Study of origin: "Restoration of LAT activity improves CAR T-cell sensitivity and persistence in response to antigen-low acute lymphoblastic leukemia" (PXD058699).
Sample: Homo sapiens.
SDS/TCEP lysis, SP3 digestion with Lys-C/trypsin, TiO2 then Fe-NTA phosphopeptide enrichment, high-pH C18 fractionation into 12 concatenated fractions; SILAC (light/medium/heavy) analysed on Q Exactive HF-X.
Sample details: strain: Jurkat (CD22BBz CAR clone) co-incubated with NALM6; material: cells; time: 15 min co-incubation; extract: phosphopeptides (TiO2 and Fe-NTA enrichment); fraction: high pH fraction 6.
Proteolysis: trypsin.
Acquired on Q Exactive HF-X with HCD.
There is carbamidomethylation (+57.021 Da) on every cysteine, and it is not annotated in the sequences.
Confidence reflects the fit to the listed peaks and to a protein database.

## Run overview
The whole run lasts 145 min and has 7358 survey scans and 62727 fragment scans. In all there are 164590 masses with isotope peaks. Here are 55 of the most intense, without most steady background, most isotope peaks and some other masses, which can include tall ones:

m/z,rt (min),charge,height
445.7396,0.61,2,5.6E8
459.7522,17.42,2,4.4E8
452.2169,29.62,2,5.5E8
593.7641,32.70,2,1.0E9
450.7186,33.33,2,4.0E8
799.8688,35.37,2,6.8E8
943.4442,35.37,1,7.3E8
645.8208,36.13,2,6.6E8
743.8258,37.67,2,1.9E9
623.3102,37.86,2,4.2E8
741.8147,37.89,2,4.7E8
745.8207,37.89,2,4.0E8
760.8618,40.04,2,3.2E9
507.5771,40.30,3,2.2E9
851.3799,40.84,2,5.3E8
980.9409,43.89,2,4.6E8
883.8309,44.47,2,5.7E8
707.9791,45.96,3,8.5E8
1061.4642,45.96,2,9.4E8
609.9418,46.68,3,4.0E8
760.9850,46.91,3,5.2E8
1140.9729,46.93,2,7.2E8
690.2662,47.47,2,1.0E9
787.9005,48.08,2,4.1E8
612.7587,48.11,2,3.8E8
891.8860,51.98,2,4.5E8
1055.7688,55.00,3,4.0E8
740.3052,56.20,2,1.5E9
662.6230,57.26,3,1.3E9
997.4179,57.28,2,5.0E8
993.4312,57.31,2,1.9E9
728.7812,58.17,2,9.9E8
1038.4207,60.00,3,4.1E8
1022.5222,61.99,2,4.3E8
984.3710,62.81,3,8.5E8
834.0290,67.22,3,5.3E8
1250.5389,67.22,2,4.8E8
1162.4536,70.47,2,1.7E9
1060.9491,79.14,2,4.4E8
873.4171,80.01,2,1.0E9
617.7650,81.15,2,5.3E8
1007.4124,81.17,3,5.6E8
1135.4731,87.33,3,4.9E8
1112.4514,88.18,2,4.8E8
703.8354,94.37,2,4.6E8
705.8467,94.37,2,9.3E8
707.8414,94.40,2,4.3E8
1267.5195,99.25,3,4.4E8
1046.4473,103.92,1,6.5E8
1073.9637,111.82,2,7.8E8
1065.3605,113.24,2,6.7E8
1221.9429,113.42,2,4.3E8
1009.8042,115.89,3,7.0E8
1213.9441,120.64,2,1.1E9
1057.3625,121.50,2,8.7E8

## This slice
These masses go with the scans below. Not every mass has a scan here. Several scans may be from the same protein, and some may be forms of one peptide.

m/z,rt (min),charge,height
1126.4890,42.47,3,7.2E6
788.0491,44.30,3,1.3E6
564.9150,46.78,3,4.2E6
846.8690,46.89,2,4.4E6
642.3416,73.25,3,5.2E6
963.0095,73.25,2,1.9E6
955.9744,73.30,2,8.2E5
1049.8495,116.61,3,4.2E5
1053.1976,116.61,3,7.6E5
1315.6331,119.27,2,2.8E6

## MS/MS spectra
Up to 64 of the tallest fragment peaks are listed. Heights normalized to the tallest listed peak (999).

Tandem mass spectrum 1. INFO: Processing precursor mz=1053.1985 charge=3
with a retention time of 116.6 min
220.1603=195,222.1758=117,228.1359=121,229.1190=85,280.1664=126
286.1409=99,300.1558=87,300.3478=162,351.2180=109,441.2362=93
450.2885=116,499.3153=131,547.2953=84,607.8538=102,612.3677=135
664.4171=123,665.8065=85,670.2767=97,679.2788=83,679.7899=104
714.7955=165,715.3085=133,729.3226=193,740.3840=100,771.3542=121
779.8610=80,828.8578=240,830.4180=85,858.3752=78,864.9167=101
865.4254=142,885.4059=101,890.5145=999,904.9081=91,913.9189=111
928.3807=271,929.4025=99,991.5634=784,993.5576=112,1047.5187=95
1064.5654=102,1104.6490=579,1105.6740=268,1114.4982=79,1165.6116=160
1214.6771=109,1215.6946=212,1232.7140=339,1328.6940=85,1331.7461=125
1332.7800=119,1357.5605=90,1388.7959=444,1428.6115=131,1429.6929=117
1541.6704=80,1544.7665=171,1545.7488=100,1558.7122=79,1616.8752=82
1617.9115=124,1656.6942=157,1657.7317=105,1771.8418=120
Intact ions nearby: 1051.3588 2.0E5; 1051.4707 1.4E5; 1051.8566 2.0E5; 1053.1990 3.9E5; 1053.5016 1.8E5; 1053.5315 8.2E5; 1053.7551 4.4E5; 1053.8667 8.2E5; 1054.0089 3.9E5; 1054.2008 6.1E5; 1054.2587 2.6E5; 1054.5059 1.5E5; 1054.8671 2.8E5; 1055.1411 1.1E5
Call: VDS(+79.97)PGR(+6.02)TEPCTAALDLGVQLTPETLVEAK(+4.03), highly likely; VDSPGR(+6.02)T(+79.97)EPCTAALDLGVQLTPETLVEAK(+4.03), less likely
The doubt is over which residue is modified.
From: Trinucleotide repeat-containing gene 18 protein (TNRC18, O15417)
Assigned peaks, assuming the first: y2 222.1758, VQ internal 228.1359, LD internal 229.1190, DLG internal 286.1409, ALD internal 300.1558, y3 351.2180, LTPE internal 441.2362, y4 450.2885, PGR(+6.02)TE internal 547.2953, y11-H2O(2+) 607.8538, y6 664.4171, b13-H3PO4(2+) 665.8065, b12-H2O(2+) 670.2767, b12(2+) 679.2788, b13(2+) 714.7955, b14(2+) 771.3542, b15-H3PO4(2+) 779.8610, b15(2+) 828.8578, b8-H3PO4 830.4180, b17-H3PO4(2+) 864.9167, b17-H3PO4(2+) 13C 865.4254, b16(2+) 885.4059, y8 890.5145, b17-H2O(2+) 904.9081, b17(2+) 913.9189, b8 928.3807, y9 991.5634, parent-NH3(3+) 1047.5187, y10 1104.6490, y11-H2O 1214.6771, y11-NH3 1215.6946, y11 1232.7140, y12 1331.7461, b12 1357.5605, y13 1388.7959, b13 1428.6115, b14 1541.6704, b15-H3PO4 1558.7122, y15 1616.8752, b15 1656.6942

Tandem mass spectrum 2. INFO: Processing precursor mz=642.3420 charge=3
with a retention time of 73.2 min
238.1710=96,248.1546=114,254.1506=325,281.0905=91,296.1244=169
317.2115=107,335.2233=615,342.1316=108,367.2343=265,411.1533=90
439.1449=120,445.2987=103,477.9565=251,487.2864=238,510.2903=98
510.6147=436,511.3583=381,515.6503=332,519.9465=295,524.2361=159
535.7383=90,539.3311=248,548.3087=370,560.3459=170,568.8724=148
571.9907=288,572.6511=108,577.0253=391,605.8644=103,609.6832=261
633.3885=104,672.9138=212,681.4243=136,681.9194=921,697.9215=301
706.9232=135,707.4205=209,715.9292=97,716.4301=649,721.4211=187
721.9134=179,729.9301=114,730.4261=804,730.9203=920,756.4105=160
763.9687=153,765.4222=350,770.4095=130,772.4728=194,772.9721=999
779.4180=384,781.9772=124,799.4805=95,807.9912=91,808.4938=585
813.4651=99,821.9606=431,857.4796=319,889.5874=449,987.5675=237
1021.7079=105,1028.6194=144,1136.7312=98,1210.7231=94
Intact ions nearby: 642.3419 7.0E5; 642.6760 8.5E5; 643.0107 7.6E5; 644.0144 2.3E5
Call: LALS(+79.97)PEDK(+4.03)PIR(+6.02)LS(+79.97)PSK(+4.03), almost certain
From: Trinucleotide repeat-containing gene 18 protein (TNRC18, O15417)
Assigned peaks: y2 238.1710, y3-H2O 317.2115, y3 335.2233, PED internal 342.1316, b4-H3PO4 367.2343, y8-H3PO4(2+) 445.2987, y9-H3PO4(2+) 511.3583, y9(2+) 560.3459, y10-H3PO4(2+) 568.8724, parent-H3PO4(3+) 609.6832, y11-H3PO4(2+) 633.3885, y12-H3PO4(2+) 681.9194, y12-H2O(2+) 721.9134, y12(2+) 730.9203, y13-H3PO4(2+) 765.4222, y14-H3PO4(2+) 821.9606, y15-H3PO4(2+) 857.4796, y8-H3PO4 889.5874, y8 987.5675, y9-H3PO4 1021.7079, y10-H3PO4 1136.7312

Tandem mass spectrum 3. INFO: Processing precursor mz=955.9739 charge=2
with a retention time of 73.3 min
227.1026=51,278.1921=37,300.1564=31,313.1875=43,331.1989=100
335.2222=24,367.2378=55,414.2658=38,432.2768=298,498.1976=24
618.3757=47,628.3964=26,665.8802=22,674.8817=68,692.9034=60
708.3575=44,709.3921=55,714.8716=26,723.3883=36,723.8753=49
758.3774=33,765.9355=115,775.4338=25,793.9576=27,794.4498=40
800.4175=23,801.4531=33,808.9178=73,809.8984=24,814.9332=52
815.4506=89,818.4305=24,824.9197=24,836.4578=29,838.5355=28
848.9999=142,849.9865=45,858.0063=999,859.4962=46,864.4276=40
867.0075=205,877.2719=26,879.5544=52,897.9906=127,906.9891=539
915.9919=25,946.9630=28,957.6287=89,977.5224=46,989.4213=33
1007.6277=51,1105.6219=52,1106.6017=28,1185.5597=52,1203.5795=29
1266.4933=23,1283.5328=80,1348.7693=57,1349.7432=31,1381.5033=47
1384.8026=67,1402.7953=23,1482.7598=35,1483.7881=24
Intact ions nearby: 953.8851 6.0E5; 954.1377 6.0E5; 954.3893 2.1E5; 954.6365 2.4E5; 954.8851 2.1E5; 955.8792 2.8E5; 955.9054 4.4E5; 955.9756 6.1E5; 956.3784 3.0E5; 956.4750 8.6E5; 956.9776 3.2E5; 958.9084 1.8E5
Call: LALS(+79.97)PEDKPIRLS(+79.97)PSK, more likely than not; LALS(+79.97)PEDKPIRLSPS(+79.97)K, less likely
The doubt is over which residue is modified.
From: Trinucleotide repeat-containing gene 18 protein (TNRC18, O15417)
Assigned peaks, assuming the first: y3-H2O 313.1875, y3 331.1989, b4-H3PO4 367.2378, y4 498.1976, y12-H3PO4(2+) 674.8817, b7-H3PO4 708.3575, y12-H2O(2+) 714.8716, y12(2+) 723.8753, y14-H3PO4(2+) 814.9332, b8-H3PO4 836.4578, parent-H3PO4(2+) 906.9891, y8 977.5224, y9 1105.6219, y12-H3PO4 1348.7693

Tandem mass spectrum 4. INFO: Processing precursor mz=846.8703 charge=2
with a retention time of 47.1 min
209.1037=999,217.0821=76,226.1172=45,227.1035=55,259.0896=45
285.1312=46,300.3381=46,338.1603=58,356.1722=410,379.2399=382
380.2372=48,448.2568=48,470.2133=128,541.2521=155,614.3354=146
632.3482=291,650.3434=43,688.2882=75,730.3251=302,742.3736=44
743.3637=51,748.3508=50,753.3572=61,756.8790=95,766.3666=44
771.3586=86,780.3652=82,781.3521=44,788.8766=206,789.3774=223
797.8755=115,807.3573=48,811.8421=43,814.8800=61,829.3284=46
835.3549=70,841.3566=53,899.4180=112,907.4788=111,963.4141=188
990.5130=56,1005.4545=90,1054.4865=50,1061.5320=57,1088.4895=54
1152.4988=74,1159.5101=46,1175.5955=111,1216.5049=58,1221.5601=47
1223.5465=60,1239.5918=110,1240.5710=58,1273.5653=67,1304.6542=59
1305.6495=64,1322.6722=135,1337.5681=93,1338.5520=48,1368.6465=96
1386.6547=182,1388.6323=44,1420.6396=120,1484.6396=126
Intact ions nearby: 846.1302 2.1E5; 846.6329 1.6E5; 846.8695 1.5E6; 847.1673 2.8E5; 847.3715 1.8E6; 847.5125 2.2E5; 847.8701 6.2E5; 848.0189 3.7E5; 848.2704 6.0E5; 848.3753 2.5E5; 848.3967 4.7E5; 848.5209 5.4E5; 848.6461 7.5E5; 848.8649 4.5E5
Call: AHFNAM(+15.99)FQPSS(+79.97)PTR(+6.02), almost certain
From: General transcription factor 3C polypeptide 2 (GTF3C2, Q8WUA4)
Assigned peaks: b2 209.1037, QP internal 226.1172, b3-H2O 338.1603, b3 356.1722, y3 379.2399, y4-H3PO4 448.2568, b4 470.2133, b5 541.2521, y6-H3PO4 632.3482, b6 688.2882, y6 730.3251, b7-CH4SO 771.3586, parent-H3PO4(2+) 797.8755, a7 807.3573, b7 835.3549, y7-NH3 841.3566, b8-CH4SO 899.4180, y8-H3PO4 907.4788, b8 963.4141, y8 1005.4545, y9-CH4SO 1088.4895, y9 1152.4988, y11-H3PO4 1239.5918, y11-CH4SO 1273.5653, y11 1337.5681, y12-H3PO4 1386.6547, y12-CH4SO 1420.6396, y12 1484.6396

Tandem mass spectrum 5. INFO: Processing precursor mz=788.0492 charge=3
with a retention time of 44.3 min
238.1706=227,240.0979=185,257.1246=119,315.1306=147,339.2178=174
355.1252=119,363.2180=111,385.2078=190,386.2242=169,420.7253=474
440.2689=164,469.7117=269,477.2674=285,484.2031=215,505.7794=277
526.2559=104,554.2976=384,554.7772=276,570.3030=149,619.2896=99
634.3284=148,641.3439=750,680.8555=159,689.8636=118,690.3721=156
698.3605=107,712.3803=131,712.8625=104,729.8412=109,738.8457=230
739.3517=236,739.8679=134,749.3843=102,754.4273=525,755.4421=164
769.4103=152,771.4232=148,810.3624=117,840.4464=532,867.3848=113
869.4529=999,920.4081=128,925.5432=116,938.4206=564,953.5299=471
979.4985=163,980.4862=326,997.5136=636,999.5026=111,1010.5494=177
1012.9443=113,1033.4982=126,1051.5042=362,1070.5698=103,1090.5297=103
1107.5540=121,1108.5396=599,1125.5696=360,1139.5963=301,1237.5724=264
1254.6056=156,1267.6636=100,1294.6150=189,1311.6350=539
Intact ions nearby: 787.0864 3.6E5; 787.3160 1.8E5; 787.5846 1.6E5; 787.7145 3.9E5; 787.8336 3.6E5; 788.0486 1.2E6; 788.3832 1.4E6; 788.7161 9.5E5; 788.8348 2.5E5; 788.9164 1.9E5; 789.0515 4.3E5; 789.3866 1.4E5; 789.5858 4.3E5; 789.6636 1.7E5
Call: S(+79.97)PGR(+6.02)PTQGALGEQQDLSNTTSK(+4.03), almost certain
From: Transcriptional activator GLI3 (GLI3, P10071)
Assigned peaks: y2 238.1706, QQ internal 257.1246, GEQ internal 315.1306, y3 339.2178, b8-H3PO4(2+) 385.2078, b4-H3PO4 386.2242, b9-H3PO4(2+) 420.7253, y4 440.2689, b9(2+) 469.7117, b10-H3PO4(2+) 477.2674, b4 484.2031, b11-H3PO4(2+) 505.7794, b10(2+) 526.2559, y10-NH3(2+) 554.7772, b12-H3PO4(2+) 570.3030, b12(2+) 619.2896, b13-H3PO4(2+) 634.3284, y6 641.3439, b14-H3PO4(2+) 698.3605, b7-H3PO4 712.3803, y13(2+) 712.8625, y14-NH3(2+) 739.8679, y7 754.4273, b8-H3PO4 769.4103, b7 810.3624, b9-H3PO4 840.4464, b8 867.3848, y8 869.4529, b9-H2O 920.4081, b9 938.4206, b10-H3PO4 953.5299, y9-H2O 979.4985, y9-NH3 980.4862, y9 997.5136, b11-H3PO4 1010.5494, b10-H2O 1033.4982, b10 1051.5042, y10-H2O 1107.5540, y10 1125.5696, b12-H3PO4 1139.5963, b12 1237.5724, y11 1254.6056, b13-H3PO4 1267.6636, y12-NH3 1294.6150, y12 1311.6350

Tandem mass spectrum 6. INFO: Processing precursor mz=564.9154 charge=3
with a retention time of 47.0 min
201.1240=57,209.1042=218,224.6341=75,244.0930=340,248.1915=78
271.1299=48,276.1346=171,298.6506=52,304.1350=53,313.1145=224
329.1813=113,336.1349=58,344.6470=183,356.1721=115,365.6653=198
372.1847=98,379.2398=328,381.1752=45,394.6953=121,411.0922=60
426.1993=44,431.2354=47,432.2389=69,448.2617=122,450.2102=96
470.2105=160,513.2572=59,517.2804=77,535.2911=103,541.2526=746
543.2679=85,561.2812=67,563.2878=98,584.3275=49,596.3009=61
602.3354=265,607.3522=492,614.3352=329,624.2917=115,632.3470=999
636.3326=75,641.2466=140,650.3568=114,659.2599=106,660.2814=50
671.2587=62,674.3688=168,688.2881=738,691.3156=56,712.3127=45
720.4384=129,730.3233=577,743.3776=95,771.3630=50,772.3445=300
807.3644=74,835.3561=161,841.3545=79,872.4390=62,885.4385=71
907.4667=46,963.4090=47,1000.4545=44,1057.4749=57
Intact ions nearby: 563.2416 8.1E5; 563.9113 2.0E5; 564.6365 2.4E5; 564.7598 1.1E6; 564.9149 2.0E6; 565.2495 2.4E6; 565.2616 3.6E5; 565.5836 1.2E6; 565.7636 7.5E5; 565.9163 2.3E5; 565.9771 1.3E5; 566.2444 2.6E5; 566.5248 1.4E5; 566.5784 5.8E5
Same neutral mass as scan 4, in a different charge state and at about the same time. Shared peaks include that scan's b3, b4, b5, b6, b7, b8, y3 and y6.
Call: AHFNAM(+15.99)FQPSS(+79.97)PTR(+6.02), almost certain
From: General transcription factor 3C polypeptide 2 (GTF3C2, Q8WUA4)
Assigned peaks: b2 209.1042, y4-H3PO4(2+) 224.6341, b5(2+) 271.1299, FQ internal 276.1346, b6-NH3(2+) 336.1349, b6(2+) 344.6470, b3 356.1721, y6(2+) 365.6653, y3 379.2398, y4-H3PO4 448.2617, b4 470.2105, a5 513.2572, y5-H3PO4 535.2911, b5 541.2526, b6-CH4SO 624.2917, y6-H3PO4 632.3470, y11-H2O(2+) 660.2814, b6-NH3 671.2587, b6 688.2881, y6-H2O 712.3127, y6 730.3233, b7-CH4SO 771.3630, a7 807.3644, b7 835.3561, y7-NH3 841.3545, y8-H3PO4 907.4667, b8 963.4090

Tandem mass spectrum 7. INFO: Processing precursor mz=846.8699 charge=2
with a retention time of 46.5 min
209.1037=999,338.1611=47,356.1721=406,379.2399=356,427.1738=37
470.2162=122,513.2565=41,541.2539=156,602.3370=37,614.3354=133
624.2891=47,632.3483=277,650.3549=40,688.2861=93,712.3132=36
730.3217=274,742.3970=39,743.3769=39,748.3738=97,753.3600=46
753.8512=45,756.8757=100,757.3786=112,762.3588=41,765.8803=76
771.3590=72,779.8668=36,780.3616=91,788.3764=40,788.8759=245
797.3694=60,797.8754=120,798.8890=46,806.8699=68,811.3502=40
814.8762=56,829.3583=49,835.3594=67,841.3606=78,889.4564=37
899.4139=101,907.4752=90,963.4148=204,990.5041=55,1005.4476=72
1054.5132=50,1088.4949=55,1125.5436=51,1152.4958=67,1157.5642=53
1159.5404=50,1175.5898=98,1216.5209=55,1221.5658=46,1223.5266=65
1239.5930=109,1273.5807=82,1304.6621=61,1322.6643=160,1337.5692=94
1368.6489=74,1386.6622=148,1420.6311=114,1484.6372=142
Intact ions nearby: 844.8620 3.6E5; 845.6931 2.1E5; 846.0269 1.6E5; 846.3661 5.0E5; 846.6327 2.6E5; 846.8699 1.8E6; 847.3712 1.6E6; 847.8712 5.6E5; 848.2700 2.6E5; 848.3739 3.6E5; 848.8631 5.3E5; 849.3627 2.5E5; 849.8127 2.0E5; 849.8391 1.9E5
Same precursor as scan 4. Shared peaks include scan 4's b7, b8, y3, y6, y8, y9, y11 and y12.
Call: AHFNAM(+15.99)FQPSS(+79.97)PTR(+6.02), highly likely
From: General transcription factor 3C polypeptide 2 (GTF3C2, Q8WUA4)
Assigned peaks: b2 209.1037, b3-H2O 338.1611, b3 356.1721, y3 379.2399, b4 470.2162, a5 513.2565, b5 541.2539, b6-CH4SO 624.2891, y6-H3PO4 632.3483, b6 688.2861, y6-H2O 712.3132, y6 730.3217, y13-H3PO4(2+) 762.3588, b7-CH4SO 771.3590, parent-H3PO4(2+) 797.8754, y13(2+) 811.3502, parent-CH4SO(2+) 814.8762, b7 835.3594, y7-NH3 841.3606, b8-CH4SO 899.4139, y8-H3PO4 907.4752, b8 963.4148, y8 1005.4476, y9-H3PO4 1054.5132, y9-CH4SO 1088.4949, y10-H3PO4 1125.5436, y9 1152.4958, b11-H3PO4 1216.5209, y10 1223.5266, y11-H3PO4 1239.5930, y11 1337.5692, y12-H3PO4 1386.6622, y12-CH4SO 1420.6311, y12 1484.6372

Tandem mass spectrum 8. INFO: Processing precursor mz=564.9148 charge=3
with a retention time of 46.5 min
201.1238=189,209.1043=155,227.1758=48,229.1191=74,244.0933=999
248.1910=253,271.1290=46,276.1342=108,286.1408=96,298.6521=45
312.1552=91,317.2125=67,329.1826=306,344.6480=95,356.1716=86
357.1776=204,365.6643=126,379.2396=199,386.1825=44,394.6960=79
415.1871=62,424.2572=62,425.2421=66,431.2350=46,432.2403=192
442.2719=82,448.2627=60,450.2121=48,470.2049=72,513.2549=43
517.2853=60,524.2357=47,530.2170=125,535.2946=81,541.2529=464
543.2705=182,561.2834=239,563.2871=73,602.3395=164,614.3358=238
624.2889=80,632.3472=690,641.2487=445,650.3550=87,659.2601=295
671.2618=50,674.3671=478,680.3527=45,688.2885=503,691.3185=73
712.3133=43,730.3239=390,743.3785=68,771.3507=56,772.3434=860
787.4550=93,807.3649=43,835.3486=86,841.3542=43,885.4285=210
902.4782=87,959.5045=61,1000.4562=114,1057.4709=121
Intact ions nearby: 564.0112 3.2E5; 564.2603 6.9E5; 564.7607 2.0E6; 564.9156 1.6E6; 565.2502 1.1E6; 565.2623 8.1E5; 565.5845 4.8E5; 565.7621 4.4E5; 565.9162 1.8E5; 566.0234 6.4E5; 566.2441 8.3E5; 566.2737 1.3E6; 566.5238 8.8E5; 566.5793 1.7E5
The same precursor as scan 6. Recurring here: scan 6's b5, b5(2+), b6, b6(2+), b7, y3, y6 and y6(2+).
Call: AHFNAM(+15.99)FQPSS(+79.97)PTR(+6.02), highly likely
From: General transcription factor 3C polypeptide 2 (GTF3C2, Q8WUA4)
Assigned peaks: b2 209.1043, b5(2+) 271.1290, b6(2+) 344.6480, b3 356.1716, y6(2+) 365.6643, y3 379.2396, y4-H3PO4 448.2627, a5 513.2549, y5-H3PO4 535.2946, b5 541.2529, b6-CH4SO 624.2889, y6-H3PO4 632.3472, b6-NH3 671.2618, b6 688.2885, y6-H2O 712.3133, y6 730.3239, a7 807.3649, b7 835.3486, y7-NH3 841.3542

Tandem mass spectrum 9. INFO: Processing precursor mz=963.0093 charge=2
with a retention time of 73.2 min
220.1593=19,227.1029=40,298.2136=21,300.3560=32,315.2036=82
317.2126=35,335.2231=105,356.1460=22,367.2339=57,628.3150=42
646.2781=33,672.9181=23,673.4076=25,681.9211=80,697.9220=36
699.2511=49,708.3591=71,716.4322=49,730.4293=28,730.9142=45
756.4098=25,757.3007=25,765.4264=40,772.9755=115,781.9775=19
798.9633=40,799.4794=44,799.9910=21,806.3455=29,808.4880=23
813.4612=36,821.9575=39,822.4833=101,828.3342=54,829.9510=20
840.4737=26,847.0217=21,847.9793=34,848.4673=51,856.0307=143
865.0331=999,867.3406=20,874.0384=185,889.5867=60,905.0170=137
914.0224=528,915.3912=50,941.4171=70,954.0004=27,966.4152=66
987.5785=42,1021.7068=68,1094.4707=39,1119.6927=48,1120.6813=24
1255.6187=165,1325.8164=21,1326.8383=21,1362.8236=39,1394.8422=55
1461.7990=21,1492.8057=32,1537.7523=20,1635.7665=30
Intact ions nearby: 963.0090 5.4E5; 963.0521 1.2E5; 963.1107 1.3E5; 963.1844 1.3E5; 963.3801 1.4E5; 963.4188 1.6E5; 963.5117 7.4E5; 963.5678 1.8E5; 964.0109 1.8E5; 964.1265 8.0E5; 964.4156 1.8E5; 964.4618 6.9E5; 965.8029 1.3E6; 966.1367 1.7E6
Same neutral mass as scan 2, at another charge and at about the same time. Recurring here: scan 2's y3, y8 and y12(2+).
Call: LALS(+79.97)PEDK(+4.03)PIR(+6.02)LS(+79.97)PSK(+4.03), more likely than not; LALS(+79.97)PEDK(+4.03)PIR(+6.02)LSPS(+79.97)K(+4.03), less likely
The doubt is over which residue is modified.
From: Trinucleotide repeat-containing gene 18 protein (TNRC18, O15417)
Assigned peaks, assuming the first: y2-H2O 220.1593, b3 298.2136, y3-H2O 317.2126, y3 335.2231, b4-H3PO4 367.2339, y12-H3PO4(2+) 681.9211, b7-H3PO4 708.3591, y12(2+) 730.9142, y13-H3PO4(2+) 765.4264, b7 806.3455, y14-H3PO4(2+) 821.9575, b8-H3PO4 840.4737, y8-H3PO4 889.5867, parent-H3PO4(2+) 914.0224, parent-H2O(2+) 954.0004, y8 987.5785, y9-H3PO4 1021.7068, y9 1119.6927, b12-H3PO4 1325.8164, y12-H3PO4 1362.8236, b13-H3PO4 1492.8057

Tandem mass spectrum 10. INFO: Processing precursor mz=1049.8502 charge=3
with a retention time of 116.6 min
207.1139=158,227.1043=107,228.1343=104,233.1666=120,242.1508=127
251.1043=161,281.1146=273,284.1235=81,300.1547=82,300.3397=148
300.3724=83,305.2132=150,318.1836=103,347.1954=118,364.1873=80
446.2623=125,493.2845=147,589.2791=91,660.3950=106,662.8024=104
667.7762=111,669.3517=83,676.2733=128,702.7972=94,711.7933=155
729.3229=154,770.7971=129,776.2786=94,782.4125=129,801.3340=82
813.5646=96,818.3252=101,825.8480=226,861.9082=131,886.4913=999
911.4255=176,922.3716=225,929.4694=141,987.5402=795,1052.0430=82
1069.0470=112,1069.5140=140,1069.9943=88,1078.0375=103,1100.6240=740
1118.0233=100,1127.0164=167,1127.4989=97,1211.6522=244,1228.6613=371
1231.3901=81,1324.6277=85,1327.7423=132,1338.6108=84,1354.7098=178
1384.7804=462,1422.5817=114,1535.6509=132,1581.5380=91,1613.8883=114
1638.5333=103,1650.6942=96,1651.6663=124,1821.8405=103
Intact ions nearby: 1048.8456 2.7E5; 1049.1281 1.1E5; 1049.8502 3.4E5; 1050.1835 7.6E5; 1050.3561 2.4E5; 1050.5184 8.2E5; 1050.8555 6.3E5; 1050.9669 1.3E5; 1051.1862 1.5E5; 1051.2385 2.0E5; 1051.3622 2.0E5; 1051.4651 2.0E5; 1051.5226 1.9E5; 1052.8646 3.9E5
Call: VDS(+79.97)PGRTEPCTAALDLGVQLTPETLVEAK, highly likely; VDSPGRT(+79.97)EPCTAALDLGVQLTPETLVEAK, less likely
The doubt is over which residue is modified.
From: Trinucleotide repeat-containing gene 18 protein (TNRC18, O15417)
Assigned peaks, assuming the first: EP internal 227.1043, VQ internal 228.1343, QL internal 242.1508, b3-H3PO4 284.1235, ALD internal 300.1547, y3 347.1954, y4 446.2623, y6 660.3950, b13-H3PO4(2+) 662.8024, PETLVE internal 669.3517, b12(2+) 676.2733, b13(2+) 711.7933, b15(2+) 825.8480, b17-H3PO4(2+) 861.9082, y8 886.4913, b8 922.3716, y9 987.5402, y10 1100.6240, y11-NH3 1211.6522, y12 1327.7423, y13 1384.7804, b13 1422.5817, b14 1535.6509, b15 1650.6942

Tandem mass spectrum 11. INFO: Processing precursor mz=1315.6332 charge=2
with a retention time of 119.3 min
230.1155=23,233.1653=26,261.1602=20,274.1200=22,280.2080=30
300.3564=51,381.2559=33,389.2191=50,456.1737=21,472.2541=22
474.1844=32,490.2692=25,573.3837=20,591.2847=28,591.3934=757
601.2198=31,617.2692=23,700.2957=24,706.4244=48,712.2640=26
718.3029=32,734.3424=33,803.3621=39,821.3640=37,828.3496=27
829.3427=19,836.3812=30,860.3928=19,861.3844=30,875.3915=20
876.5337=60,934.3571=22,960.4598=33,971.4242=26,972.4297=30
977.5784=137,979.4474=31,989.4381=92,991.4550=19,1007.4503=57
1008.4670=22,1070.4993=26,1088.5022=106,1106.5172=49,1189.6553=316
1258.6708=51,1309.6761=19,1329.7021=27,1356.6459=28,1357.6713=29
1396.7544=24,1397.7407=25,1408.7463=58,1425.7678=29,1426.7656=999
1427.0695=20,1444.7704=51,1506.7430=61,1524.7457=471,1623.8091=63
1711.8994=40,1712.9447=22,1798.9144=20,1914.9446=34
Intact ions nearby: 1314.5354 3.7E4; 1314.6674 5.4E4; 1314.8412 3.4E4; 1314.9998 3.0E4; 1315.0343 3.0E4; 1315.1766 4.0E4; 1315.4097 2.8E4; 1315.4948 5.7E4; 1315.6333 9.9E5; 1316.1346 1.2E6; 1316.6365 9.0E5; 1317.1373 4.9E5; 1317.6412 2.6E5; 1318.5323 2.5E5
Call: FLQTEDSWVPAS(+79.97)PDTGLDPLTVR(+6.02), almost certain
From: Ribonuclease P protein subunit p25-like protein (RPP25L, Q8N5L8)
Assigned peaks: QT internal 230.1155, a2 233.1653, b2 261.1602, SW internal 274.1200, y2 280.2080, y3 381.2559, b3 389.2191, b4-H2O 472.2541, QTED internal 474.1844, b4 490.2692, y5-H2O 573.3837, y5 591.3934, y6 706.4244, b6 734.3424, b7-H2O 803.3621, b7 821.3640, y8 876.5337, y9 977.5784, a8 979.4474, b8-H2O 989.4381, b8 1007.4503, b9-H2O 1088.5022, b9 1106.5172, y11 1189.6553, y12-H3PO4 1258.6708, y13-H3PO4 1329.7021, y12 1356.6459, y14-H3PO4 1426.7656, y14-H2O 1506.7430, y14 1524.7457, y15 1623.8091, y16-H3PO4 1711.8994

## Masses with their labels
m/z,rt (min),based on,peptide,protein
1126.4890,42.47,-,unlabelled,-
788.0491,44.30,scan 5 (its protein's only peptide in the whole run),S(+79.97)PGR(+6.02)PTQGALGEQQDLSNTTSK(+4.03),GLI3 (rests on one peptide)
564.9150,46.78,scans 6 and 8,AHFNAM(+15.99)FQPSS(+79.97)PTR(+6.02),GTF3C2
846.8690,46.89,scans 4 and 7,AHFNAM(+15.99)FQPSS(+79.97)PTR(+6.02),GTF3C2
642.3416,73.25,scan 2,LALS(+79.97)PEDK(+4.03)PIR(+6.02)LS(+79.97)PSK(+4.03),TNRC18
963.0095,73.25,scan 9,LALS(+79.97)PEDK(+4.03)PIR(+6.02)LS(+79.97)PSK(+4.03) (site uncertain),TNRC18
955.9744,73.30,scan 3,LALS(+79.97)PEDKPIRLS(+79.97)PSK (site uncertain),TNRC18
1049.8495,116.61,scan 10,VDS(+79.97)PGRTEPCTAALDLGVQLTPETLVEAK (site uncertain),TNRC18
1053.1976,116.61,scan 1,VDS(+79.97)PGR(+6.02)TEPCTAALDLGVQLTPETLVEAK(+4.03) (site uncertain),TNRC18
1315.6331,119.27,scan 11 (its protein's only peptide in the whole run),FLQTEDSWVPAS(+79.97)PDTGLDPLTVR(+6.02),RPP25L (rests on one peptide)

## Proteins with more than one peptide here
- Scans 1, 2, 3, 9 and 10: 2 peptides of Trinucleotide repeat-containing gene 18 protein (TNRC18, O15417). These scans cover residues 1124-1139 and 1230-1258 of its 2968 residues.